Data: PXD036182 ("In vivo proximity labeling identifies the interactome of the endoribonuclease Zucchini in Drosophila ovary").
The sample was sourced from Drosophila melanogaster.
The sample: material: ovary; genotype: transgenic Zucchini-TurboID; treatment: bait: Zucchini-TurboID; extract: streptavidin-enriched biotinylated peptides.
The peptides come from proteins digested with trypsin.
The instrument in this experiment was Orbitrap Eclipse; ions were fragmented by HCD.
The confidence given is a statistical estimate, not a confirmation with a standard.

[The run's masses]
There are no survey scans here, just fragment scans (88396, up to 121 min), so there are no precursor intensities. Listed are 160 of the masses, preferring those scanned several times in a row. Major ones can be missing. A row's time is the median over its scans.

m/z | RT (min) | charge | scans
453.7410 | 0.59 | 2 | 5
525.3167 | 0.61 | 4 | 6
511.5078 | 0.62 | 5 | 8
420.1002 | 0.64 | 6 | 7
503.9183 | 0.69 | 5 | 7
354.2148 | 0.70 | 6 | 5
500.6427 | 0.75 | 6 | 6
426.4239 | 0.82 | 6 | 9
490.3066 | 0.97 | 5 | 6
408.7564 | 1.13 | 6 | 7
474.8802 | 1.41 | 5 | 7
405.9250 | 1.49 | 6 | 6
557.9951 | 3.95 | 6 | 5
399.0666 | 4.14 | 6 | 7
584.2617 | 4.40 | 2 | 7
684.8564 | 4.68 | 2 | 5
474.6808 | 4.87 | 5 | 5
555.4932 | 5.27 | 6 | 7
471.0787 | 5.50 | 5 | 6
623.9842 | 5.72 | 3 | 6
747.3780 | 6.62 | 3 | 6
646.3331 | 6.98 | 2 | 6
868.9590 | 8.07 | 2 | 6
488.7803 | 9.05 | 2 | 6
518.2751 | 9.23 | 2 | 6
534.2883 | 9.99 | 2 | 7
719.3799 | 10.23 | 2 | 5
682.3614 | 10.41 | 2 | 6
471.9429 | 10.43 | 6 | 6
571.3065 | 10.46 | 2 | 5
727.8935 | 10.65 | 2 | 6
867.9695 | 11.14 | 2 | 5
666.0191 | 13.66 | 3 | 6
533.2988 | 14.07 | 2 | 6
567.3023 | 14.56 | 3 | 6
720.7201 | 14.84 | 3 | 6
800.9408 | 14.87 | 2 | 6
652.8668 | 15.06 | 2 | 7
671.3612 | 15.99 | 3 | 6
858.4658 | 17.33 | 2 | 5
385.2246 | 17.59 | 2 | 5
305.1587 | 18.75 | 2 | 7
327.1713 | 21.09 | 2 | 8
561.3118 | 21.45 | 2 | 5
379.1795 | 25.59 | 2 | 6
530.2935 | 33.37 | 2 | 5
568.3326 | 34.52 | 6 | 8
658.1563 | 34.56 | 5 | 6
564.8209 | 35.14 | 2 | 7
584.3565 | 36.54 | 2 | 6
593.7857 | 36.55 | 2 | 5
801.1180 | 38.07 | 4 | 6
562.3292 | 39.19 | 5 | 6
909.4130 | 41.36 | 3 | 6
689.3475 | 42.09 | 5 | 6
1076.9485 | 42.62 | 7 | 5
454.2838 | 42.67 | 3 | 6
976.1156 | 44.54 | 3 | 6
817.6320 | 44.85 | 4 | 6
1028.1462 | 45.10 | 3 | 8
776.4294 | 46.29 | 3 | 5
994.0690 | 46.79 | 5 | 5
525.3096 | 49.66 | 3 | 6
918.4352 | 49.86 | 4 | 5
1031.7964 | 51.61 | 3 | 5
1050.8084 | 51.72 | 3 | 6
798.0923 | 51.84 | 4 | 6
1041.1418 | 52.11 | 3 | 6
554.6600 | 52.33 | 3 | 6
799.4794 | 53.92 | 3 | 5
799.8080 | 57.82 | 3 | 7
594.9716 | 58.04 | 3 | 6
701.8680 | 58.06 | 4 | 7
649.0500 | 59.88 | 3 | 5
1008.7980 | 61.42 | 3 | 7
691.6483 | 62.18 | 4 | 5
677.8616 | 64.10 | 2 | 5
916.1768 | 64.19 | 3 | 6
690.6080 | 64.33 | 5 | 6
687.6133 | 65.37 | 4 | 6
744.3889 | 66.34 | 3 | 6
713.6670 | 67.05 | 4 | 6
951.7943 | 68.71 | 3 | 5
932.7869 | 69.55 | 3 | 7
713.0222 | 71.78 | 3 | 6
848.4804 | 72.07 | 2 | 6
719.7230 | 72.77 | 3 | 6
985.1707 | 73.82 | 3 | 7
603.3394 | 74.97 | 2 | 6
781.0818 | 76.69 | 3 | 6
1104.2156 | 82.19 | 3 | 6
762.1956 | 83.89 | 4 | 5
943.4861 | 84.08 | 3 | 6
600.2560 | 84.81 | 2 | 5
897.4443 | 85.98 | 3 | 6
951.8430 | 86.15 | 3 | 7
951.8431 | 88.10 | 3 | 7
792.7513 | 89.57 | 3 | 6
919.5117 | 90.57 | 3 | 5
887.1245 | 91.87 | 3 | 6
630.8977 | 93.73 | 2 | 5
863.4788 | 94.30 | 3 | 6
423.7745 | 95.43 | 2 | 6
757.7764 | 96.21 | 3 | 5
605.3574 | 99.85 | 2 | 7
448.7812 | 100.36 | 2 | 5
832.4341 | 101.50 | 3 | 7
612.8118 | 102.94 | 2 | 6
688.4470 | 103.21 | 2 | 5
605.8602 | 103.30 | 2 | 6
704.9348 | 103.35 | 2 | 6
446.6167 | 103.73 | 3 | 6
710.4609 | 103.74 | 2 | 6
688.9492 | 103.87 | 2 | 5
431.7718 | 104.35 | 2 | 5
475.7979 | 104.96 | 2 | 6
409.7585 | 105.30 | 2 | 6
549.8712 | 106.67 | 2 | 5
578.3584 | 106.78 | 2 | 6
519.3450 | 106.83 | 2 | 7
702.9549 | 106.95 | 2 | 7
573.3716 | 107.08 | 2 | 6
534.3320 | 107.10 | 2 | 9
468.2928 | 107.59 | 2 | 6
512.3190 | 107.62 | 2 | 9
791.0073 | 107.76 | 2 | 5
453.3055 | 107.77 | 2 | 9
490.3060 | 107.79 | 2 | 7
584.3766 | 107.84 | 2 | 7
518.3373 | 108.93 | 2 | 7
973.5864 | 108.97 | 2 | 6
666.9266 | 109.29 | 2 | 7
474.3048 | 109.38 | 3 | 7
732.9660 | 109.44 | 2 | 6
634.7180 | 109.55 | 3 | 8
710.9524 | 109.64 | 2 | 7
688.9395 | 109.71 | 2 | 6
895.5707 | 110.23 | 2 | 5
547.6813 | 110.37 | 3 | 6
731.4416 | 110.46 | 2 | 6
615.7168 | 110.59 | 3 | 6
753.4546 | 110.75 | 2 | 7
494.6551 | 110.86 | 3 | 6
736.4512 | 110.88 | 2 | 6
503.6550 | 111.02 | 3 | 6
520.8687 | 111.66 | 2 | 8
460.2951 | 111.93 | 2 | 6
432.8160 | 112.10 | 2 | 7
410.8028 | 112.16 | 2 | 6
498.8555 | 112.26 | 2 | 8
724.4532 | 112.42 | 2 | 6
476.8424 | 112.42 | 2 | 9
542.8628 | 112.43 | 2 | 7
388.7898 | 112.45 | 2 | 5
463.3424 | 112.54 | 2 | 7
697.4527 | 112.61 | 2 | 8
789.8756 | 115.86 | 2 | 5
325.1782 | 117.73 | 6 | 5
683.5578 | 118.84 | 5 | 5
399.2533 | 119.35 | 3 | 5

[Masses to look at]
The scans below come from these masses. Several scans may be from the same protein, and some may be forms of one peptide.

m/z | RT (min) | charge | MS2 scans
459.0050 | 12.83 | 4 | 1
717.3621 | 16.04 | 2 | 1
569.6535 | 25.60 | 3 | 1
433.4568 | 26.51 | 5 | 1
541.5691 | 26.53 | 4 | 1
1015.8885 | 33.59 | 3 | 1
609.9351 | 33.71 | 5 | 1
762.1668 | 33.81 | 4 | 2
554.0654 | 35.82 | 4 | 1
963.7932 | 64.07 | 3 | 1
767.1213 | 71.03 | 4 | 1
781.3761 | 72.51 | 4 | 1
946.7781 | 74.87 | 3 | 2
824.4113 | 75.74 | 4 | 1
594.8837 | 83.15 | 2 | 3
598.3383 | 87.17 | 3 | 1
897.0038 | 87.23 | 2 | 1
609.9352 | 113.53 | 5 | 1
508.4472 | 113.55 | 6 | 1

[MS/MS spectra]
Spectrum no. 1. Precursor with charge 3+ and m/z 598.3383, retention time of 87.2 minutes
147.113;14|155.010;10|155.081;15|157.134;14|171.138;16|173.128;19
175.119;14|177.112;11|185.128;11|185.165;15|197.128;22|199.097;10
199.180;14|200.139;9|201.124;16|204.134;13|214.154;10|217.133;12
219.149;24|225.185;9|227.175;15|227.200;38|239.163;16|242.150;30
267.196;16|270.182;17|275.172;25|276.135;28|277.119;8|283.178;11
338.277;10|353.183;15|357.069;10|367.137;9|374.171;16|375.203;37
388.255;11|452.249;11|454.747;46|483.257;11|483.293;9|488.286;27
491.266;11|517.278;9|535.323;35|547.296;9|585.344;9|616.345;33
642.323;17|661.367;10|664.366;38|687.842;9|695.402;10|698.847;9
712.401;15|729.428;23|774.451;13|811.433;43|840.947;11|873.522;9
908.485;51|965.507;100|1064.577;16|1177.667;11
Best hit: VFQLQLVGPFEFLAGK (0.99)
Source protein: Histone PARylation factor 1-like (CG1218, Q9VNI3)
Ion assignments:
147.113;14 y1|155.010;10 none|155.081;15 internal GP|157.134;14 internal LA-CO|171.138;16 none|173.128;19 none
175.119;14 none|177.112;11 none|185.128;11 internal LA|185.165;15 none|197.128;22 none|199.097;10 none
199.180;14 none|200.139;9 none|201.124;16 none|204.134;13 y2|214.154;10 internal QL-CO|217.133;12 none
219.149;24 a2|225.185;9 none|227.175;15 none|227.200;38 none|239.163;16 none|242.150;30 internal QL
267.196;16 none|270.182;17 internal LVG|275.172;25 y3|276.135;28 internal FQ|277.119;8 internal FE|283.178;11 none
338.277;10 none|353.183;15 none|357.069;10 none|367.137;9 none|374.171;16 internal PFE|375.203;37 b3
388.255;11 y4|452.249;11 none|454.747;46 y8^2+|483.257;11 y9^2+|483.293;9 internal QLQL|488.286;27 b4
491.266;11 none|517.278;9 internal FQLQ|535.323;35 y5|547.296;9 none|585.344;9 none|616.345;33 b5
642.323;17 none|661.367;10 none|664.366;38 y6|687.842;9 none|695.402;10 none|698.847;9 none
712.401;15 b6-NH3|729.428;23 b6|774.451;13 none|811.433;43 y7|840.947;11 none|873.522;9 none
908.485;51 y8|965.507;100 y9|1064.577;16 y10|1177.667;11 y11

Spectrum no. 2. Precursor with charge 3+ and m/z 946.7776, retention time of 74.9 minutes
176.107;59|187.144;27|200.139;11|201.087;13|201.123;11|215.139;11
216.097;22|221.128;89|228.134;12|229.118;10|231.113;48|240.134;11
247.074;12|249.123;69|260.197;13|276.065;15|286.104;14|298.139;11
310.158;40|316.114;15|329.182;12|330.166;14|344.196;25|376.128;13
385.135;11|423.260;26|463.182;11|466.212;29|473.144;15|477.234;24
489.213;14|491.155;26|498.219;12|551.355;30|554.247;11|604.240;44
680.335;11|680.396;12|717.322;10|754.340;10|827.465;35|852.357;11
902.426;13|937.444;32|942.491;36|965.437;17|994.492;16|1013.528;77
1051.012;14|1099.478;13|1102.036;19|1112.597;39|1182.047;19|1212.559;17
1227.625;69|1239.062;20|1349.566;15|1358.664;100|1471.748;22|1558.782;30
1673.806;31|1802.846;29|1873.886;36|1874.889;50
Best hit: FTIDC(+57.02)TNIAEDSIMDVADFEKYIK (0.99)
Source protein: Large ribosomal subunit protein eL22 (RpL22, P50887)
Ion assignments:
176.107;59 none|187.144;27 internal TI-CO|200.139;11 internal NI-CO|201.087;13 internal AE|201.123;11 internal SI|215.139;11 internal TI
216.097;22 internal TN|221.128;89 a2|228.134;12 internal NI|229.118;10 internal ID|231.113;48 b2-H2O|240.134;11 none
247.074;12 internal MD|249.123;69 b2|260.197;13 y2|276.065;15 internal DC(+57.02)|286.104;14 none|298.139;11 none
310.158;40 none|316.114;15 internal AED|329.182;12 internal TNI|330.166;14 internal TID|344.196;25 b3-H2O|376.128;13 internal C(+57.02)TN
385.135;11 none|423.260;26 y3|463.182;11 internal ADFE|466.212;29 none|473.144;15 none|477.234;24 b4
489.213;14 internal C(+57.02)TNI|491.155;26 internal DC(+57.02)TN|498.219;12 none|551.355;30 y4|554.247;11 none|604.240;44 none
680.335;11 none|680.396;12 y5|717.322;10 none|754.340;10 none|827.465;35 y6|852.357;11 b7
902.426;13 none|937.444;32 y16^2+|942.491;36 y7|965.437;17 b8|994.492;16 none|1013.528;77 y8
1051.012;14 y18^2+|1099.478;13 none|1102.036;19 none|1112.597;39 y9|1182.047;19 none|1212.559;17 none
1227.625;69 y10|1239.062;20 y21^2+|1349.566;15 b12-H2O|1358.664;100 y11|1471.748;22 y12|1558.782;30 y13
1673.806;31 y14|1802.846;29 y15|1873.886;36 y16|1874.889;50 y16 M+1

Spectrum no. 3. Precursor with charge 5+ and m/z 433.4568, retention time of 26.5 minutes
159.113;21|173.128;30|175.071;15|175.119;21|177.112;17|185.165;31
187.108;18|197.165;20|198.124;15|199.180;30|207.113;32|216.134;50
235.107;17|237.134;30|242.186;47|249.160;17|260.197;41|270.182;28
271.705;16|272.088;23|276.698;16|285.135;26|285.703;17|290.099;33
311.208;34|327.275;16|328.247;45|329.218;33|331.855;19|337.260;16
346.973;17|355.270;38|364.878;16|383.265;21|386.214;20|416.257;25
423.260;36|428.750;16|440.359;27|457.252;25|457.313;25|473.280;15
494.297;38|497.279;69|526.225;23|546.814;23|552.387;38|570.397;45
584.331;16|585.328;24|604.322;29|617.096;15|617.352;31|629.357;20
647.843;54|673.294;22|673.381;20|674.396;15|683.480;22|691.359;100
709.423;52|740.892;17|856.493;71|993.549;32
Best hit: SKLKLIVSSDVHFSKAYLK (0.99)
Source protein: Large ribosomal subunit protein eL22 (RpL22, P50887)
Ion assignments:
159.113;21 internal VS-CO|173.128;30 none|175.071;15 internal SS|175.119;21 none|177.112;17 none|185.165;31 none
187.108;18 internal VS|197.165;20 none|198.124;15 b2-H2O|199.180;30 none|207.113;32 internal FS-CO|216.134;50 b2
235.107;17 internal FS|237.134;30 internal VH|242.186;47 y2-H2O|249.160;17 none|260.197;41 y2|270.182;28 none
271.705;16 none|272.088;23 internal SSD-H2O|276.698;16 b5-H2O^2+|285.135;26 internal HF|285.703;17 b5^2+|290.099;33 internal SSD
311.208;34 b3-H2O|327.275;16 none|328.247;45 none|329.218;33 b3|331.855;19 y8^3+|337.260;16 none
346.973;17 none|355.270;38 internal LKL|364.878;16 y9^3+|383.265;21 b7-NH3^2+|386.214;20 none|416.257;25 none
423.260;36 y3|428.750;16 y7^2+|440.359;27 none|457.252;25 none|457.313;25 b4|473.280;15 none
494.297;38 y4|497.279;69 y8^2+|526.225;23 none|546.814;23 y9^2+|552.387;38 b5-H2O|570.397;45 b5
584.331;16 none|585.328;24 none|604.322;29 y10^2+|617.096;15 none|617.352;31 none|629.357;20 none
647.843;54 y11^2+|673.294;22 none|673.381;20 none|674.396;15 none|683.480;22 b6|691.359;100 y12^2+
709.423;52 y6|740.892;17 y13^2+|856.493;71 y7|993.549;32 y8

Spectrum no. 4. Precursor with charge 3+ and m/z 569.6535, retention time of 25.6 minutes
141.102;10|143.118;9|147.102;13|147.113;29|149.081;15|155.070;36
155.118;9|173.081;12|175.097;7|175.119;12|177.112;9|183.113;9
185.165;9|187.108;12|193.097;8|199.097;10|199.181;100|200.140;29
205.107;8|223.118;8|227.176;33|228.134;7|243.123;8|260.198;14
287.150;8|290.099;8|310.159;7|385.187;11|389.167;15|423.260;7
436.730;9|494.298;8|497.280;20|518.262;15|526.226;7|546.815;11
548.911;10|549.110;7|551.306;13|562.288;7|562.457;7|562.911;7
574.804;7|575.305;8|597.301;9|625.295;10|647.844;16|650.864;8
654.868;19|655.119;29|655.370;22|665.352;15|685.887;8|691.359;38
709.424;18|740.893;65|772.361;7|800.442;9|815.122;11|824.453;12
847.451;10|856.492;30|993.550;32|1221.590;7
Compared with scan 3, this peptide measures about 456.31 Da lighter. The peaks in common include scan 3's y6, y7, y8, y8^2+, y9^2+, y11^2+, y12^2+ and y13^2+. Moved by the same mass: that scan's b6 to 227.176 (b2 here).
Best hit: LIVSSDVHFSKAYLK (0.99)
Source protein: Large ribosomal subunit protein eL22 (RpL22, P50887)
Ion assignments:
141.102;10 none|143.118;9 none|147.102;13 none|147.113;29 y1|149.081;15 none|155.070;36 none
155.118;9 none|173.081;12 none|175.097;7 none|175.119;12 none|177.112;9 none|183.113;9 none
185.165;9 none|187.108;12 internal VS|193.097;8 none|199.097;10 none|199.181;100 a2|200.140;29 internal KA
205.107;8 none|223.118;8 none|227.176;33 b2|228.134;7 none|243.123;8 none|260.198;14 y2
287.150;8 none|290.099;8 internal SSD|310.159;7 none|385.187;11 none|389.167;15 internal VSSD|423.260;7 y3
436.730;9 none|494.298;8 y4|497.280;20 y8^2+|518.262;15 none|526.226;7 none|546.815;11 y9^2+
548.911;10 none|549.110;7 none|551.306;13 none|562.288;7 none|562.457;7 none|562.911;7 none
574.804;7 none|575.305;8 none|597.301;9 none|625.295;10 none|647.844;16 y11^2+|650.864;8 none
654.868;19 none|655.119;29 none|655.370;22 none|665.352;15 none|685.887;8 none|691.359;38 y12^2+
709.424;18 y6|740.893;65 y13^2+|772.361;7 none|800.442;9 none|815.122;11 none|824.453;12 none
847.451;10 none|856.492;30 y7|993.550;32 y8|1221.590;7 none

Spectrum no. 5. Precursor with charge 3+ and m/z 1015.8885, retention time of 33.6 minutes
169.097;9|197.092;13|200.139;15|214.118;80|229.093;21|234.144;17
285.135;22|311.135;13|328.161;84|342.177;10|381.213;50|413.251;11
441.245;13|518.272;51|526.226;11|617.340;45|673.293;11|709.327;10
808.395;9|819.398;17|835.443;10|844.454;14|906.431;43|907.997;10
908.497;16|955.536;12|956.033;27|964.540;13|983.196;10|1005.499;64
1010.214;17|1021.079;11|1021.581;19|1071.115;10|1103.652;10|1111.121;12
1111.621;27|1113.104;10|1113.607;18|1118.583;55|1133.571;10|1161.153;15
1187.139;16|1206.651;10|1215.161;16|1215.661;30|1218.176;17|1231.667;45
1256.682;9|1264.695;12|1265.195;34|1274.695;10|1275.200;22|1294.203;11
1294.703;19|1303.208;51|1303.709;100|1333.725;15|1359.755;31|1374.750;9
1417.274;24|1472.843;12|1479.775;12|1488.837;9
Best hit: VNNLGNNVTFERSKLKLIVSSDVHFSK (0.99)
Source protein: Large ribosomal subunit protein eL22 (RpL22, P50887)
Ion assignments:
169.097;9 none|197.092;13 b2-NH3|200.139;15 none|214.118;80 b2|229.093;21 internal NN|234.144;17 y2
285.135;22 internal HF|311.135;13 b3-NH3|328.161;84 b3|342.177;10 internal NNL|381.213;50 y3|413.251;11 a4
441.245;13 b4|518.272;51 y4|526.226;11 none|617.340;45 y5|673.293;11 none|709.327;10 b7-NH3
808.395;9 b8-NH3|819.398;17 y7|835.443;10 b15-NH3^2+|844.454;14 none|906.431;43 y8|907.997;10 b16^2+
908.497;16 b16^2+ M+1|955.536;12 b17-H2O^2+|956.033;27 b17-NH3^2+|964.540;13 b17^2+|983.196;10 none|1005.499;64 y9
1010.214;17 prec-NH3^3+|1021.079;11 b18^2+|1021.581;19 b18^2+ M+1|1071.115;10 none|1103.652;10 none|1111.121;12 y19^2+
1111.621;27 y19^2+ M+1|1113.104;10 none|1113.607;18 none|1118.583;55 y10|1133.571;10 none|1161.153;15 none
1187.139;16 none|1206.651;10 b22-NH3^2+|1215.161;16 b22^2+|1215.661;30 b22^2+ M+1|1218.176;17 none|1231.667;45 y11
1256.682;9 none|1264.695;12 b23^2+|1265.195;34 b23^2+ M+1|1274.695;10 y22^2+|1275.200;22 y22^2+ M+1|1294.203;11 y23-H2O^2+
1294.703;19 y23-NH3^2+|1303.208;51 y23^2+|1303.709;100 y23^2+ M+1|1333.725;15 none|1359.755;31 y12|1374.750;9 none
1417.274;24 none|1472.843;12 y13|1479.775;12 none|1488.837;9 none

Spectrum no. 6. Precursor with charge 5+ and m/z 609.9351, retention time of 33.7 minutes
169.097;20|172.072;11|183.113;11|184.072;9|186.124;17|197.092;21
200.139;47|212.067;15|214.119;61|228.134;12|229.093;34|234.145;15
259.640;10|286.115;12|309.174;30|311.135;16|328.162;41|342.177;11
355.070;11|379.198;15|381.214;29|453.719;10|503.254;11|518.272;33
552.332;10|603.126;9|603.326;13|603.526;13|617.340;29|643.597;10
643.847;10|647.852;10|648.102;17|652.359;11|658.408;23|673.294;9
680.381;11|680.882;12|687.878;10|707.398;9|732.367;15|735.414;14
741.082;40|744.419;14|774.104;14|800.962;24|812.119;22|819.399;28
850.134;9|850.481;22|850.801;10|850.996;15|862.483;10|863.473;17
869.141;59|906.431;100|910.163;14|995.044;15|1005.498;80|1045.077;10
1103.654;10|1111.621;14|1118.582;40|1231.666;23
The same neutral mass as scan 5, at another charge and at about the same time. Recurring here: scan 5's y3, y4, y5, y7, y8, y9, y10 and y11.
Best hit: VNNLGNNVTFERSKLKLIVSSDVHFSK (0.99)
Source protein: Large ribosomal subunit protein eL22 (RpL22, P50887)
Ion assignments:
169.097;20 none|172.072;11 internal GN|183.113;11 none|184.072;9 none|186.124;17 a2|197.092;21 b2-NH3
200.139;47 internal NL-CO|212.067;15 none|214.119;61 b2|228.134;12 internal NL|229.093;34 internal NN|234.145;15 y2
259.640;10 y4^2+|286.115;12 internal GNN|309.174;30 y5^2+|311.135;16 b3-NH3|328.162;41 b3|342.177;11 internal NNL
355.070;11 none|379.198;15 none|381.214;29 y3|453.719;10 y8^2+|503.254;11 y9^2+|518.272;33 y4
552.332;10 none|603.126;9 none|603.326;13 none|603.526;13 none|617.340;29 y5|643.597;10 none
643.847;10 none|647.852;10 none|648.102;17 none|652.359;11 none|658.408;23 none|673.294;9 none
680.381;11 y12^2+|680.882;12 y12^2+ M+1|687.878;10 none|707.398;9 y18^3+|732.367;15 y6|735.414;14 none
741.082;40 y19^3+|744.419;14 none|774.104;14 y20^3+|800.962;24 none|812.119;22 y21^3+|819.399;28 y7
850.134;9 y22^3+|850.481;22 none|850.801;10 none|850.996;15 none|862.483;10 none|863.473;17 none
869.141;59 y23^3+|906.431;100 y8|910.163;14 none|995.044;15 none|1005.498;80 y9|1045.077;10 none
1103.654;10 none|1111.621;14 none|1118.582;40 y10|1231.666;23 y11

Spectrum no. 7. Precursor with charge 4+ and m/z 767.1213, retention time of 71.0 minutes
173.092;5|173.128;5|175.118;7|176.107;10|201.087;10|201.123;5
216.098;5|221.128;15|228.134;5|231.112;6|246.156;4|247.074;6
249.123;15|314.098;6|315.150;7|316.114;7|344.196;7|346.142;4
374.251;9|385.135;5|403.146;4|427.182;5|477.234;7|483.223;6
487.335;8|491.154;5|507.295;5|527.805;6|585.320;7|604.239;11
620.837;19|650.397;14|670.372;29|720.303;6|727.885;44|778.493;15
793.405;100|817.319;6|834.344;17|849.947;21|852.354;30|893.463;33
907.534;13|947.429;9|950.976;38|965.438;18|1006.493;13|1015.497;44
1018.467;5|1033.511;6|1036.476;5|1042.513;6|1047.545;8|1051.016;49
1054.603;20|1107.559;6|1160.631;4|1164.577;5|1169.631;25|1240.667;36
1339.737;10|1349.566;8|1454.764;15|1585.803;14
Against scan 2, this peptide measures about 227.15 Da heavier. Shared peaks include that scan's b2, b4, b7 and b8. Shifted by that mass: that scan's y2 to 487.335 (y4 here), y3 to 650.397 (y5 here), y4 to 778.493 (y6 here), y5 to 907.534 (y7 here), y6 to 1054.603 (y8 here).
Best hit: FTIDC(+57.02)TNIAEDSIMDVADFEKYIKAR (0.99)
Source protein: Large ribosomal subunit protein eL22 (RpL22, P50887)
Ion assignments:
173.092;5 internal AE-CO|173.128;5 internal SI-CO|175.118;7 y1|176.107;10 none|201.087;10 internal AE|201.123;5 internal SI
216.098;5 internal TN|221.128;15 a2|228.134;5 internal NI|231.112;6 b2-H2O|246.156;4 y2|247.074;6 internal MD
249.123;15 b2|314.098;6 none|315.150;7 none|316.114;7 internal AED|344.196;7 b3-H2O|346.142;4 internal MDV
374.251;9 y3|385.135;5 none|403.146;4 internal AEDS|427.182;5 none|477.234;7 b4|483.223;6 none
487.335;8 y4|491.154;5 internal DC(+57.02)TN|507.295;5 none|527.805;6 y8^2+|585.320;7 y9^2+|604.239;11 none
620.837;19 y10^2+|650.397;14 y5|670.372;29 y11^2+|720.303;6 b6-H2O|727.885;44 y12^2+|778.493;15 y6
793.405;100 y13^2+|817.319;6 none|834.344;17 b7-H2O|849.947;21 y14^2+|852.354;30 b7|893.463;33 y15^2+
907.534;13 y7|947.429;9 b8-H2O|950.976;38 y16^2+|965.438;18 b8|1006.493;13 y17-H2O^2+|1015.497;44 y17^2+
1018.467;5 b9-H2O|1033.511;6 none|1036.476;5 b9|1042.513;6 none|1047.545;8 none|1051.016;49 y18^2+
1054.603;20 y8|1107.559;6 y19^2+|1160.631;4 none|1164.577;5 y20^2+|1169.631;25 y9|1240.667;36 y10
1339.737;10 y11|1349.566;8 b12-H2O|1454.764;15 y12|1585.803;14 y13

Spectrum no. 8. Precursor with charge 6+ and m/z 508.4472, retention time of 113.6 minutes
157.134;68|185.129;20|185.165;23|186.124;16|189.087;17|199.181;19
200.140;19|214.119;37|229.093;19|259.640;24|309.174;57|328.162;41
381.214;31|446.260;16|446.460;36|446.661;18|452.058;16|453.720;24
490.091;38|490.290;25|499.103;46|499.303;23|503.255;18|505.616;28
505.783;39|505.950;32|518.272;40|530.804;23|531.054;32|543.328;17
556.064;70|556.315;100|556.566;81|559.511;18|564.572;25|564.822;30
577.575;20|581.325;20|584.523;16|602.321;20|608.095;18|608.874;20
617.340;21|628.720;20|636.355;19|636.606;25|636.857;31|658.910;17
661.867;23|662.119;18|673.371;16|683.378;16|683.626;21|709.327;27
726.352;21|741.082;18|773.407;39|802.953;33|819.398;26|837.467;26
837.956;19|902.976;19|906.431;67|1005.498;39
Same neutral mass as scan 6, at another charge, but 80 min later. Recurring here: that scan's y5, y5^2+, y7, y8, y8^2+, y9, y9^2+ and y19^3+.
Best hit: VNNLGNNVTFERSKLKLIVSSDVHFSK (0.90)
Source protein: Large ribosomal subunit protein eL22 (RpL22, P50887)
Ion assignments:
157.134;68 none|185.129;20 none|185.165;23 none|186.124;16 a2|189.087;17 none|199.181;19 none
200.140;19 none|214.119;37 b2|229.093;19 none|259.640;24 y4^2+|309.174;57 y5^2+|328.162;41 b3
381.214;31 y3|446.260;16 none|446.460;36 none|446.661;18 none|452.058;16 none|453.720;24 y8^2+
490.091;38 none|490.290;25 none|499.103;46 none|499.303;23 none|503.255;18 y9^2+|505.616;28 none
505.783;39 none|505.950;32 none|518.272;40 y4|530.804;23 none|531.054;32 none|543.328;17 none
556.064;70 none|556.315;100 none|556.566;81 none|559.511;18 none|564.572;25 none|564.822;30 none
577.575;20 none|581.325;20 none|584.523;16 none|602.321;20 none|608.095;18 none|608.874;20 none
617.340;21 y5|628.720;20 none|636.355;19 none|636.606;25 none|636.857;31 none|658.910;17 none
661.867;23 none|662.119;18 none|673.371;16 none|683.378;16 none|683.626;21 none|709.327;27 b7-NH3
726.352;21 b7|741.082;18 y19^3+|773.407;39 none|802.953;33 none|819.398;26 y7|837.467;26 none
837.956;19 none|902.976;19 none|906.431;67 y8|1005.498;39 y9

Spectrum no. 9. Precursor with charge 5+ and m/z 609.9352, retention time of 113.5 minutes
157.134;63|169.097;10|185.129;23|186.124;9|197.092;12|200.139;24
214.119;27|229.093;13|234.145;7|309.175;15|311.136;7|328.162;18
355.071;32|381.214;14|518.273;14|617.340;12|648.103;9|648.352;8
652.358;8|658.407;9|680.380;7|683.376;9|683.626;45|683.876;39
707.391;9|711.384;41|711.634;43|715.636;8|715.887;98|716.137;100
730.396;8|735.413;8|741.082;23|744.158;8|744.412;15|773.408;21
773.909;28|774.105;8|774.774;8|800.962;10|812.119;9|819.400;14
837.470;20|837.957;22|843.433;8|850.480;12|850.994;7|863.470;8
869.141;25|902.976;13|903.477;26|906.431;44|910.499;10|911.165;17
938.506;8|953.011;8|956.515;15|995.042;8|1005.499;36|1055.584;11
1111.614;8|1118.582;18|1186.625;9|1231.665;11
The same neutral mass as scan 8, in a different charge state and at about the same time. Shared peaks include that scan's y3, y4, y5, y5^2+, y7, y8, y9 and y19^3+.
Best hit: VNNLGNNVTFERSKLKLIVSSDVHFSK (0.99)
Source protein: Large ribosomal subunit protein eL22 (RpL22, P50887)
Ion assignments:
157.134;63 none|169.097;10 none|185.129;23 none|186.124;9 a2|197.092;12 b2-NH3|200.139;24 none
214.119;27 b2|229.093;13 none|234.145;7 y2|309.175;15 y5^2+|311.136;7 b3-NH3|328.162;18 b3
355.071;32 none|381.214;14 y3|518.273;14 y4|617.340;12 y5|648.103;9 none|648.352;8 none
652.358;8 none|658.407;9 none|680.380;7 y12^2+|683.376;9 none|683.626;45 none|683.876;39 none
707.391;9 none|711.384;41 none|711.634;43 none|715.636;8 none|715.887;98 none|716.137;100 none
730.396;8 none|735.413;8 none|741.082;23 y19^3+|744.158;8 none|744.412;15 none|773.408;21 none
773.909;28 none|774.105;8 y20^3+|774.774;8 none|800.962;10 none|812.119;9 y21^3+|819.400;14 y7
837.470;20 none|837.957;22 none|843.433;8 none|850.480;12 none|850.994;7 none|863.470;8 none
869.141;25 y23^3+|902.976;13 none|903.477;26 none|906.431;44 y8|910.499;10 none|911.165;17 none
938.506;8 none|953.011;8 none|956.515;15 none|995.042;8 none|1005.499;36 y9|1055.584;11 none
1111.614;8 none|1118.582;18 y10|1186.625;9 none|1231.665;11 y11

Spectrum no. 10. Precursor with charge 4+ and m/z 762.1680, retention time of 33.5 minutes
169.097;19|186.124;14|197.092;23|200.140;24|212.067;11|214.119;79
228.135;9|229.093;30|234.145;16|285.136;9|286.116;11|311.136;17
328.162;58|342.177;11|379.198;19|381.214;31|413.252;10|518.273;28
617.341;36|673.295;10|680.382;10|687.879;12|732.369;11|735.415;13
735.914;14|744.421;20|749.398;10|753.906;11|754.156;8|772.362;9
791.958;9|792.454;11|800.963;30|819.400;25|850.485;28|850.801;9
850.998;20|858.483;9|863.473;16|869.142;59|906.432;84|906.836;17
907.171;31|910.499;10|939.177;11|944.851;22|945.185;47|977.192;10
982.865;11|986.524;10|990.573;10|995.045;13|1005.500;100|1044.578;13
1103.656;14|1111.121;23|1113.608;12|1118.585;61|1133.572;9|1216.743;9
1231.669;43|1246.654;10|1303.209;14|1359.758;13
Same neutral mass as scan 5, in a different charge state and at about the same time. The peaks in common include that scan's y7, y8, y9, y10, y11, y12, y19^2+ and y23^2+.
Best hit: VNNLGNNVTFERSKLKLIVSSDVHFSK (0.99)
Source protein: Large ribosomal subunit protein eL22 (RpL22, P50887)
Ion assignments:
169.097;19 none|186.124;14 a2|197.092;23 b2-NH3|200.140;24 internal NL-CO|212.067;11 none|214.119;79 b2
228.135;9 internal NL|229.093;30 internal NN|234.145;16 y2|285.136;9 internal HF|286.116;11 internal GNN|311.136;17 b3-NH3
328.162;58 b3|342.177;11 internal NNL|379.198;19 none|381.214;31 y3|413.252;10 none|518.273;28 y4
617.341;36 y5|673.295;10 none|680.382;10 y12^2+|687.879;12 none|732.369;11 y6|735.415;13 none
735.914;14 none|744.421;20 none|749.398;10 none|753.906;11 none|754.156;8 none|772.362;9 none
791.958;9 none|792.454;11 y14-NH3^2+|800.963;30 none|819.400;25 y7|850.485;28 none|850.801;9 none
850.998;20 none|858.483;9 none|863.473;16 none|869.142;59 y23^3+|906.432;84 y8|906.836;17 y24^3+
907.171;31 y24^3+ M+1|910.499;10 none|939.177;11 none|944.851;22 y25^3+|945.185;47 y25^3+ M+1|977.192;10 none
982.865;11 y26^3+|986.524;10 none|990.573;10 none|995.045;13 none|1005.500;100 y9|1044.578;13 none
1103.656;14 none|1111.121;23 y19^2+|1113.608;12 none|1118.585;61 y10|1133.572;9 none|1216.743;9 none
1231.669;43 y11|1246.654;10 none|1303.209;14 y23^2+|1359.758;13 y12

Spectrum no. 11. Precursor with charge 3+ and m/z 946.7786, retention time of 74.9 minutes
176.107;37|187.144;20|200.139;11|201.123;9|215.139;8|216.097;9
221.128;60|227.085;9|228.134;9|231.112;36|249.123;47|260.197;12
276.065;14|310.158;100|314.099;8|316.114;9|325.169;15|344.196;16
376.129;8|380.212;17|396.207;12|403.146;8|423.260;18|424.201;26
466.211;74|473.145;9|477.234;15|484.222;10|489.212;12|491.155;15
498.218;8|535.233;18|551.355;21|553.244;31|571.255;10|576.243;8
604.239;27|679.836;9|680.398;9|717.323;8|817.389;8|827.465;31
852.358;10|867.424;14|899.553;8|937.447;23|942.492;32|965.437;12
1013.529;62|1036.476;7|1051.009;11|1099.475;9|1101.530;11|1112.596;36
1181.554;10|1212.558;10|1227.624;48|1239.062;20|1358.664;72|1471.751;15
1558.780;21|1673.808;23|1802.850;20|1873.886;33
The same precursor as scan 2 and at about the same time. Shared peaks include scan 2's y12, y13, y14, y15, y16, y16^2+, y18^2+ and y21^2+.
Best hit: FTIDC(+57.02)TNIAEDSIMDVADFEKYIK (0.99)
Source protein: Large ribosomal subunit protein eL22 (RpL22, P50887)
Ion assignments:
176.107;37 none|187.144;20 internal TI-CO|200.139;11 internal NI-CO|201.123;9 internal SI|215.139;8 internal TI|216.097;9 internal TN
221.128;60 a2|227.085;9 none|228.134;9 internal NI|231.112;36 b2-H2O|249.123;47 b2|260.197;12 y2
276.065;14 internal DC(+57.02)|310.158;100 none|314.099;8 none|316.114;9 internal AED|325.169;15 none|344.196;16 b3-H2O
376.129;8 internal C(+57.02)TN|380.212;17 none|396.207;12 none|403.146;8 internal AEDS|423.260;18 y3|424.201;26 none
466.211;74 none|473.145;9 none|477.234;15 b4|484.222;10 none|489.212;12 internal C(+57.02)TNI|491.155;15 internal DC(+57.02)TN
498.218;8 none|535.233;18 none|551.355;21 y4|553.244;31 none|571.255;10 none|576.243;8 none
604.239;27 none|679.836;9 y11^2+|680.398;9 y5|717.323;8 none|817.389;8 none|827.465;31 y6
852.358;10 b7|867.424;14 none|899.553;8 none|937.447;23 y16^2+|942.492;32 y7|965.437;12 b8
1013.529;62 y8|1036.476;7 b9|1051.009;11 y18^2+|1099.475;9 none|1101.530;11 y19^2+|1112.596;36 y9
1181.554;10 y20^2+|1212.558;10 none|1227.624;48 y10|1239.062;20 y21^2+|1358.664;72 y11|1471.751;15 y12
1558.780;21 y13|1673.808;23 y14|1802.850;20 y15|1873.886;33 y16

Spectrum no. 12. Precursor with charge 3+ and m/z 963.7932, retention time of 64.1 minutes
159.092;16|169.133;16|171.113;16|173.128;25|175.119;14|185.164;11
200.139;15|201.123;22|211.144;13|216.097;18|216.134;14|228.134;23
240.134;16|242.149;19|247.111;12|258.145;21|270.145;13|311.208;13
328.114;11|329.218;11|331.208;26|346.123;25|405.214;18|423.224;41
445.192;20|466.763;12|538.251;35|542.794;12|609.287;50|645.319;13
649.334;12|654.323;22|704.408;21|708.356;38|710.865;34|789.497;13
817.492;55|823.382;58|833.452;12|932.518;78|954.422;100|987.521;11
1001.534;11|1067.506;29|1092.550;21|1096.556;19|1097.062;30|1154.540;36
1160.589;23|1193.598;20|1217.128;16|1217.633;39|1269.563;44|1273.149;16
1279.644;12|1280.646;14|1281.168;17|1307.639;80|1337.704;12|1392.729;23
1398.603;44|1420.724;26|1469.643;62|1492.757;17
Best hit: VSLRFTIDC(+57.02)TNIAEDSIMDVADFEK (0.99)
Source protein: Large ribosomal subunit protein eL22 (RpL22, P50887)
Ion assignments:
159.092;16 none|169.133;16 none|171.113;16 internal VA|173.128;25 internal SL-CO|175.119;14 none|185.164;11 none
200.139;15 internal NI-CO|201.123;22 internal SL|211.144;13 none|216.097;18 internal TN|216.134;14 none|228.134;23 internal NI
240.134;16 none|242.149;19 none|247.111;12 none|258.145;21 y2-H2O|270.145;13 none|311.208;13 none
328.114;11 none|329.218;11 none|331.208;26 none|346.123;25 none|405.214;18 y3-H2O|423.224;41 y3
445.192;20 internal EDSI|466.763;12 b8^2+|538.251;35 y4|542.794;12 none|609.287;50 y5|645.319;13 b11-H2O^2+
649.334;12 none|654.323;22 b11^2+|704.408;21 b6|708.356;38 y6|710.865;34 b12^2+|789.497;13 a7
817.492;55 b7|823.382;58 y7|833.452;12 none|932.518;78 b8|954.422;100 y8|987.521;11 none
1001.534;11 none|1067.506;29 y9|1092.550;21 b9|1096.556;19 none|1097.062;30 none|1154.540;36 y10
1160.589;23 none|1193.598;20 b10|1217.128;16 none|1217.633;39 none|1269.563;44 y11|1273.149;16 none
1279.644;12 a11|1280.646;14 a11 M+1|1281.168;17 none|1307.639;80 b11|1337.704;12 none|1392.729;23 a12
1398.603;44 y12|1420.724;26 b12|1469.643;62 y13|1492.757;17 none

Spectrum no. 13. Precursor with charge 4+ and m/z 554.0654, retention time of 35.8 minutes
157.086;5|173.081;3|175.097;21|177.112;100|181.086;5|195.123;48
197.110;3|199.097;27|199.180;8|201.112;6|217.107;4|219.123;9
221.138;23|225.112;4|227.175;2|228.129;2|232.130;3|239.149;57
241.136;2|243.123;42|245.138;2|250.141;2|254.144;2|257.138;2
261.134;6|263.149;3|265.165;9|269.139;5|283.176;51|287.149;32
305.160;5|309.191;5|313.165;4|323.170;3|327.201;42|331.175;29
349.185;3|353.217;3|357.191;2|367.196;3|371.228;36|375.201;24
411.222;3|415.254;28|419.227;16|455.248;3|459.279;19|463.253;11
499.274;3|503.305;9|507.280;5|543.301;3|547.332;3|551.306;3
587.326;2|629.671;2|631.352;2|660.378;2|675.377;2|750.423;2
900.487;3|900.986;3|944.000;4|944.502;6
Best hit: none found

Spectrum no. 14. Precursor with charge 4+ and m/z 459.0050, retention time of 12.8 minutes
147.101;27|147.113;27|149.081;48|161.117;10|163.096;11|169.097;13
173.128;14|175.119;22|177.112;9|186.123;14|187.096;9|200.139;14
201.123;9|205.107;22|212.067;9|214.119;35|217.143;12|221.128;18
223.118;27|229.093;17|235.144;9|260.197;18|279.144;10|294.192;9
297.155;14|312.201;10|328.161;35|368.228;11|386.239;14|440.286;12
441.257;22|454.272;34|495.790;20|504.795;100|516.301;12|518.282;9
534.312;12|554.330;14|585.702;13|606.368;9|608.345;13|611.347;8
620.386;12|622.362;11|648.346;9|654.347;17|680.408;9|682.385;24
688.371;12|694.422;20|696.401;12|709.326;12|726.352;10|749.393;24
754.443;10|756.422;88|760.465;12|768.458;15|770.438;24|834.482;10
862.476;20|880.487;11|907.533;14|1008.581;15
Compared with scan 8, this peptide measures about 1212.65 Da lighter. Recurring here: scan 8's b2, b3 and b7.
Best hit: VNNLGNNVTFERSKLK (0.99)
Source protein: Large ribosomal subunit protein eL22 (RpL22, P50887)
Ion assignments:
147.101;27 none|147.113;27 y1|149.081;48 none|161.117;10 none|163.096;11 none|169.097;13 none
173.128;14 none|175.119;22 none|177.112;9 none|186.123;14 a2|187.096;9 none|200.139;14 none
201.123;9 none|205.107;22 none|212.067;9 none|214.119;35 b2|217.143;12 none|221.128;18 none
223.118;27 none|229.093;17 none|235.144;9 none|260.197;18 y2|279.144;10 none|294.192;9 none
297.155;14 none|312.201;10 none|328.161;35 b3|368.228;11 none|386.239;14 none|440.286;12 none
441.257;22 none|454.272;34 y7^2+|495.790;20 y8-H2O^2+|504.795;100 y8^2+|516.301;12 none|518.282;9 none
534.312;12 none|554.330;14 y9^2+|585.702;13 none|606.368;9 none|608.345;13 none|611.347;8 y10^2+
620.386;12 none|622.362;11 none|648.346;9 none|654.347;17 none|680.408;9 none|682.385;24 none
688.371;12 y12-NH3^2+|694.422;20 none|696.401;12 none|709.326;12 b7-NH3|726.352;10 b7|749.393;24 none
754.443;10 none|756.422;88 none|760.465;12 y6|768.458;15 none|770.438;24 none|834.482;10 none
862.476;20 none|880.487;11 none|907.533;14 y7|1008.581;15 y8

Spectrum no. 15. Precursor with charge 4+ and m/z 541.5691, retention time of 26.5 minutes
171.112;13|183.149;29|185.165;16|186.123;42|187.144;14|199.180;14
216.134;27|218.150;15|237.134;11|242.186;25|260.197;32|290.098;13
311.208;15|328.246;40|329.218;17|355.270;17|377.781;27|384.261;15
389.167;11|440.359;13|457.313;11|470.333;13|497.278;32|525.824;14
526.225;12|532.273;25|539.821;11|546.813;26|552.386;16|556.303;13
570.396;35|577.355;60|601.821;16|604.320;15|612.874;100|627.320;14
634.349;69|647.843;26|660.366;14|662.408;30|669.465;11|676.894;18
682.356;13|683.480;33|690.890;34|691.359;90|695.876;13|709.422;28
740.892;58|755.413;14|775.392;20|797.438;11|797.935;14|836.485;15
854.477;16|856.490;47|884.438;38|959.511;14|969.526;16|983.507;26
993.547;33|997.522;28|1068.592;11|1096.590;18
Same neutral mass as scan 3, in a different charge state and at about the same time. Recurring here: that scan's y7, y8, y8^2+, y9^2+, y10^2+, y11^2+, y12^2+ and y13^2+.
Best hit: SKLKLIVSSDVHFSKAYLK (0.99)
Source protein: Large ribosomal subunit protein eL22 (RpL22, P50887)
Ion assignments:
171.112;13 none|183.149;29 none|185.165;16 none|186.123;42 none|187.144;14 none|199.180;14 none
216.134;27 b2|218.150;15 none|237.134;11 none|242.186;25 y2-H2O|260.197;32 y2|290.098;13 internal SSD
311.208;15 b3-H2O|328.246;40 none|329.218;17 b3|355.270;17 internal LKL|377.781;27 none|384.261;15 none
389.167;11 internal VSSD|440.359;13 none|457.313;11 b4|470.333;13 none|497.278;32 y8^2+|525.824;14 none
526.225;12 none|532.273;25 none|539.821;11 none|546.813;26 y9^2+|552.386;16 b5-H2O|556.303;13 none
570.396;35 b5|577.355;60 none|601.821;16 none|604.320;15 y10^2+|612.874;100 none|627.320;14 none
634.349;69 none|647.843;26 y11^2+|660.366;14 none|662.408;30 none|669.465;11 none|676.894;18 none
682.356;13 y12-H2O^2+|683.480;33 b6|690.890;34 none|691.359;90 y12^2+|695.876;13 none|709.422;28 y6
740.892;58 y13^2+|755.413;14 none|775.392;20 none|797.438;11 y14^2+|797.935;14 y14^2+ M+1|836.485;15 none
854.477;16 none|856.490;47 y7|884.438;38 none|959.511;14 none|969.526;16 none|983.507;26 none
993.547;33 y8|997.522;28 none|1068.592;11 none|1096.590;18 none

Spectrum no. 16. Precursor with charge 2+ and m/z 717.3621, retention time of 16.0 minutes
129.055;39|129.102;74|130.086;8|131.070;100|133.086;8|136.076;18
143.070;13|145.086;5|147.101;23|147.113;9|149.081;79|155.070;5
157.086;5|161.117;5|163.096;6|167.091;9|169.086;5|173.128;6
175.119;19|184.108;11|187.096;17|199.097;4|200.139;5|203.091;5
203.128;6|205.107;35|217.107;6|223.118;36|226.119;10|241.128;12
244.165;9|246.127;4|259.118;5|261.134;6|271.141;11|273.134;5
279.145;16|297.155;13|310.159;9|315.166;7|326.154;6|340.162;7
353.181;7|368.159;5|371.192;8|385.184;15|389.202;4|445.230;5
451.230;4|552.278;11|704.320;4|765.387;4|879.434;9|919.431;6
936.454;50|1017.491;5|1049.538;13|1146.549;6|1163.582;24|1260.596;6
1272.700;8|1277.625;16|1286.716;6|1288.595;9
Best hit: (+57.02)-VNNLGNNVTFER (0.80)
Source protein: Large ribosomal subunit protein eL22 (RpL22, P50887), if the peptide is right
Ion assignments:
129.055;39 none|129.102;74 a1|130.086;8 none|131.070;100 none|133.086;8 none|136.076;18 none
143.070;13 none|145.086;5 none|147.101;23 none|147.113;9 none|149.081;79 none|155.070;5 none
157.086;5 none|161.117;5 none|163.096;6 none|167.091;9 none|169.086;5 none|173.128;6 none
175.119;19 y1|184.108;11 none|187.096;17 none|199.097;4 none|200.139;5 none|203.091;5 none
203.128;6 none|205.107;35 none|217.107;6 none|223.118;36 none|226.119;10 none|241.128;12 none
244.165;9 none|246.127;4 none|259.118;5 none|261.134;6 none|271.141;11 b2|273.134;5 none
279.145;16 none|297.155;13 internal NVT-H2O|310.159;9 none|315.166;7 internal NVT|326.154;6 none|340.162;7 none
353.181;7 none|368.159;5 b3-NH3|371.192;8 none|385.184;15 b3|389.202;4 none|445.230;5 none
451.230;4 y3|552.278;11 y4|704.320;4 none|765.387;4 y6|879.434;9 y7|919.431;6 y8-NH3
936.454;50 y8|1017.491;5 none|1049.538;13 y9|1146.549;6 y10-NH3|1163.582;24 y10|1260.596;6 y11-NH3
1272.700;8 none|1277.625;16 y11|1286.716;6 none|1288.595;9 none

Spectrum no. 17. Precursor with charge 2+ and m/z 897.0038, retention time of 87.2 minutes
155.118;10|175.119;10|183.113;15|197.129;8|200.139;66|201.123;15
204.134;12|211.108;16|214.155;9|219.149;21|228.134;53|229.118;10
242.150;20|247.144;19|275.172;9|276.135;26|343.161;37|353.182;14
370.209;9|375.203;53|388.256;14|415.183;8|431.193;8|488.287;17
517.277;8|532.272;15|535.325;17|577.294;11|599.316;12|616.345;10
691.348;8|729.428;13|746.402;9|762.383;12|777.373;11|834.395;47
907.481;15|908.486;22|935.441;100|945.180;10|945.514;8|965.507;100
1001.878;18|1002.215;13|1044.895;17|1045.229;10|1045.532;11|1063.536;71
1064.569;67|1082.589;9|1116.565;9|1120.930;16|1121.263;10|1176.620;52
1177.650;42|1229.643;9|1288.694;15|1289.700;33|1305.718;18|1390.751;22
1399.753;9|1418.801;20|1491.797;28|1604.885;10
Same neutral mass as scan 1, in a different charge state and at about the same time. The peaks in common include scan 1's y2, y3, y4, y5, y8, y9, y10 and y11.
Best hit: VFQLQLVGPFEFLAGK (0.99)
Source protein: Histone PARylation factor 1-like (CG1218, Q9VNI3)
Ion assignments:
155.118;10 none|175.119;10 none|183.113;15 none|197.129;8 none|200.139;66 none|201.123;15 none
204.134;12 y2|211.108;16 none|214.155;9 none|219.149;21 a2|228.134;53 none|229.118;10 none
242.150;20 internal LAG|247.144;19 b2|275.172;9 y3|276.135;26 none|343.161;37 none|353.182;14 none
370.209;9 internal QLQ|375.203;53 b3|388.256;14 y4|415.183;8 none|431.193;8 internal GPFE|488.287;17 b4
517.277;8 internal FQLQ|532.272;15 none|535.325;17 y5|577.294;11 none|599.316;12 b5-NH3|616.345;10 b5
691.348;8 none|729.428;13 b6|746.402;9 none|762.383;12 none|777.373;11 none|834.395;47 none
907.481;15 none|908.486;22 y8|935.441;100 none|945.180;10 none|945.514;8 none|965.507;100 y9
1001.878;18 none|1002.215;13 none|1044.895;17 none|1045.229;10 none|1045.532;11 none|1063.536;71 none
1064.569;67 y10|1082.589;9 none|1116.565;9 none|1120.930;16 none|1121.263;10 none|1176.620;52 none
1177.650;42 y11|1229.643;9 none|1288.694;15 y12-NH3|1289.700;33 none|1305.718;18 y12|1390.751;22 none
1399.753;9 none|1418.801;20 y13|1491.797;28 none|1604.885;10 none

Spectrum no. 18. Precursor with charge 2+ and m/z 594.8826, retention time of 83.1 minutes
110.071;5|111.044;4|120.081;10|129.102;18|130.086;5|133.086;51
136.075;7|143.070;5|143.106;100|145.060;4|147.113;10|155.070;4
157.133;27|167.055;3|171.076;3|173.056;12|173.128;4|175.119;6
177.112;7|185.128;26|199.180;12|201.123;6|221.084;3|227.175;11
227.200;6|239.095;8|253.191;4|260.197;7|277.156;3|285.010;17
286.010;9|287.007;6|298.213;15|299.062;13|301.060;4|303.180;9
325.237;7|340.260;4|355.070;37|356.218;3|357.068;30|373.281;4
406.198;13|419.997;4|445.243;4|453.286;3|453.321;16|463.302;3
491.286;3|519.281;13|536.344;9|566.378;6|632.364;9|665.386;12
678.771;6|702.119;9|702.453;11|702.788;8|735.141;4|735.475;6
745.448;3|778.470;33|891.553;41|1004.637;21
Best hit: ALILLEYLIK (0.99)
Source protein: FI19443p1 (lqf, Q9VS85)
Ion assignments:
110.071;5 none|111.044;4 none|120.081;10 none|129.102;18 y1-H2O|130.086;5 y1-NH3|133.086;51 none
136.075;7 imm. Y|143.070;5 none|143.106;100 none|145.060;4 none|147.113;10 y1|155.070;4 none
157.133;27 a2|167.055;3 none|171.076;3 none|173.056;12 none|173.128;4 none|175.119;6 none
177.112;7 none|185.128;26 b2|199.180;12 none|201.123;6 none|221.084;3 none|227.175;11 none
227.200;6 none|239.095;8 none|253.191;4 none|260.197;7 y2|277.156;3 none|285.010;17 none
286.010;9 none|287.007;6 none|298.213;15 b3|299.062;13 none|301.060;4 none|303.180;9 none
325.237;7 none|340.260;4 internal LIL|355.070;37 none|356.218;3 internal LLE|357.068;30 none|373.281;4 y3
406.198;13 internal LEY|419.997;4 none|445.243;4 none|453.286;3 none|453.321;16 none|463.302;3 none
491.286;3 none|519.281;13 internal LLEY|536.344;9 y4|566.378;6 none|632.364;9 none|665.386;12 y5
678.771;6 none|702.119;9 none|702.453;11 none|702.788;8 none|735.141;4 none|735.475;6 none
745.448;3 none|778.470;33 y6|891.553;41 y7|1004.637;21 y8

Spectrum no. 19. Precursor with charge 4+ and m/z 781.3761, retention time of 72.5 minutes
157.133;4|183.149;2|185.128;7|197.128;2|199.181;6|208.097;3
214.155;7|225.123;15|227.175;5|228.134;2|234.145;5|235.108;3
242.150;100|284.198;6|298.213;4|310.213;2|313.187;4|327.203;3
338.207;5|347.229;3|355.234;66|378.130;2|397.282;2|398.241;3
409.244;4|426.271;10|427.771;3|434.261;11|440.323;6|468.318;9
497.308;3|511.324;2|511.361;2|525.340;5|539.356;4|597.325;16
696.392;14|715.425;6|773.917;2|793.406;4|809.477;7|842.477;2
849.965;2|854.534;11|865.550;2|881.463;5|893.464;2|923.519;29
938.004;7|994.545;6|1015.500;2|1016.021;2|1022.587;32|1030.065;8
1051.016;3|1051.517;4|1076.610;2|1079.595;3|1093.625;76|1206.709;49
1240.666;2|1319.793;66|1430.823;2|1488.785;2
Best hit: (+57.02)-FTIDC(+57.02)TNIAEDSIMDVADFEKYIKAR (0.35)
Source protein: Large ribosomal subunit protein eL22 (RpL22, P50887), if the peptide is right
Ion assignments:
157.133;4 none|183.149;2 none|185.128;7 none|197.128;2 none|199.181;6 none|208.097;3 none
214.155;7 none|225.123;15 none|227.175;5 none|228.134;2 none|234.145;5 none|235.108;3 none
242.150;100 none|284.198;6 none|298.213;4 none|310.213;2 none|313.187;4 none|327.203;3 none
338.207;5 none|347.229;3 none|355.234;66 none|378.130;2 none|397.282;2 none|398.241;3 none
409.244;4 none|426.271;10 none|427.771;3 none|434.261;11 none|440.323;6 none|468.318;9 none
497.308;3 none|511.324;2 none|511.361;2 none|525.340;5 none|539.356;4 none|597.325;16 none
696.392;14 none|715.425;6 none|773.917;2 none|793.406;4 y13^2+|809.477;7 none|842.477;2 none
849.965;2 none|854.534;11 none|865.550;2 none|881.463;5 none|893.464;2 y15^2+|923.519;29 none
938.004;7 none|994.545;6 none|1015.500;2 y17^2+|1016.021;2 none|1022.587;32 none|1030.065;8 none
1051.016;3 y18^2+|1051.517;4 y18^2+ M+1|1076.610;2 none|1079.595;3 none|1093.625;76 none|1206.709;49 none
1240.666;2 y10|1319.793;66 none|1430.823;2 none|1488.785;2 none

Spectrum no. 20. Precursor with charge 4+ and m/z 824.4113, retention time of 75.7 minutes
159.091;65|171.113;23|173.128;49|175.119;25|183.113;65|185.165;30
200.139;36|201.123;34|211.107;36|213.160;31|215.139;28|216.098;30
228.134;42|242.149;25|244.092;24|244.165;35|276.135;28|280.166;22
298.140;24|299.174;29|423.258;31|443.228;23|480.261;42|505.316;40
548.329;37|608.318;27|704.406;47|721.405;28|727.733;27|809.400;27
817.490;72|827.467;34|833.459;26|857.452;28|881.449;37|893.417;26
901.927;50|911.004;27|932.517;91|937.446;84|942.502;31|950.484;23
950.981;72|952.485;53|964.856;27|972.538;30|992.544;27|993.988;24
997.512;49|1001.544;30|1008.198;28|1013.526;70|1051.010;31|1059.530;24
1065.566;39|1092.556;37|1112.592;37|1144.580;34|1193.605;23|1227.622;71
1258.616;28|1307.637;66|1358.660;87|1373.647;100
Best hit: VSLRFTIDC(+57.02)TNIAEDSIMDVADFEKYIK with an M+1 precursor (0.99)
Source protein: Large ribosomal subunit protein eL22 (RpL22, P50887)
Ion assignments:
159.091;65 none|171.113;23 none|173.128;49 none|175.119;25 none|183.113;65 none|185.165;30 none
200.139;36 none|201.123;34 none|211.107;36 none|213.160;31 none|215.139;28 none|216.098;30 none
228.134;42 none|242.149;25 none|244.092;24 none|244.165;35 none|276.135;28 none|280.166;22 none
298.140;24 none|299.174;29 none|423.258;31 y3|443.228;23 none|480.261;42 none|505.316;40 none
548.329;37 none|608.318;27 none|704.406;47 b6|721.405;28 none|727.733;27 none|809.400;27 none
817.490;72 b7|827.467;34 y6|833.459;26 none|857.452;28 none|881.449;37 none|893.417;26 y15-NH3^2+
901.927;50 y15^2+|911.004;27 none|932.517;91 b8|937.446;84 y16^2+|942.502;31 none|950.484;23 none
950.981;72 none|952.485;53 none|964.856;27 none|972.538;30 none|992.544;27 none|993.988;24 y17^2+
997.512;49 none|1001.544;30 none|1008.198;28 none|1013.526;70 y8|1051.010;31 y18^2+|1059.530;24 none
1065.566;39 none|1092.556;37 b9|1112.592;37 y9|1144.580;34 none|1193.605;23 b10|1227.622;71 y10
1258.616;28 none|1307.637;66 b11|1358.660;87 y11|1373.647;100 none

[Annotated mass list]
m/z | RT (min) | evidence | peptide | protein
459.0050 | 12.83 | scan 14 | VNNLGNNVTFERSKLK | RpL22
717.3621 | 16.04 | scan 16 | (+57.02)-VNNLGNNVTFER (uncertain) | RpL22, if the peptide is right
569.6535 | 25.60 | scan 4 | LIVSSDVHFSKAYLK | RpL22
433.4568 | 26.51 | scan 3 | SKLKLIVSSDVHFSKAYLK | RpL22
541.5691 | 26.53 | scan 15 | SKLKLIVSSDVHFSKAYLK | RpL22
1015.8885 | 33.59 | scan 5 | VNNLGNNVTFERSKLKLIVSSDVHFSK | RpL22
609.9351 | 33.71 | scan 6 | VNNLGNNVTFERSKLKLIVSSDVHFSK | RpL22
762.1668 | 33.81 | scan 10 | VNNLGNNVTFERSKLKLIVSSDVHFSK | RpL22
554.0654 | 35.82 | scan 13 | unknown | -
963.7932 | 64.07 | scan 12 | VSLRFTIDC(+57.02)TNIAEDSIMDVADFEK | RpL22
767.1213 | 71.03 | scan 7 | FTIDC(+57.02)TNIAEDSIMDVADFEKYIKAR | RpL22
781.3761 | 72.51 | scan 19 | (+57.02)-FTIDC(+57.02)TNIAEDSIMDVADFEKYIKAR (only a guess) | RpL22, if the peptide is right
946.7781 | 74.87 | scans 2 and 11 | FTIDC(+57.02)TNIAEDSIMDVADFEKYIK | RpL22
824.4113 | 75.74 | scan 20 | VSLRFTIDC(+57.02)TNIAEDSIMDVADFEKYIK with an M+1 precursor | RpL22
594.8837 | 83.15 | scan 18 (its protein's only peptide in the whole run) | ALILLEYLIK | lqf (rests on one peptide)
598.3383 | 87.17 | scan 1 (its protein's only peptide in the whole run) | VFQLQLVGPFEFLAGK | CG1218 (rests on one peptide)
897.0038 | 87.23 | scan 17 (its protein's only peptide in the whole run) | VFQLQLVGPFEFLAGK | CG1218 (rests on one peptide)
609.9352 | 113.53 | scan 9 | VNNLGNNVTFERSKLKLIVSSDVHFSK | RpL22
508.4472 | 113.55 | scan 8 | VNNLGNNVTFERSKLKLIVSSDVHFSK | RpL22

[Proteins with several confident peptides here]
- Scans 2, 3, 4, 5, 6, 7, 8, 9, 10, 11, 12, 14, 15 and 20: 8 peptides of Large ribosomal subunit protein eL22 (RpL22, P50887). These scans cover residues 189-218 and 225-255 of its 299 residues. Scans 16 and 19 may belong here too.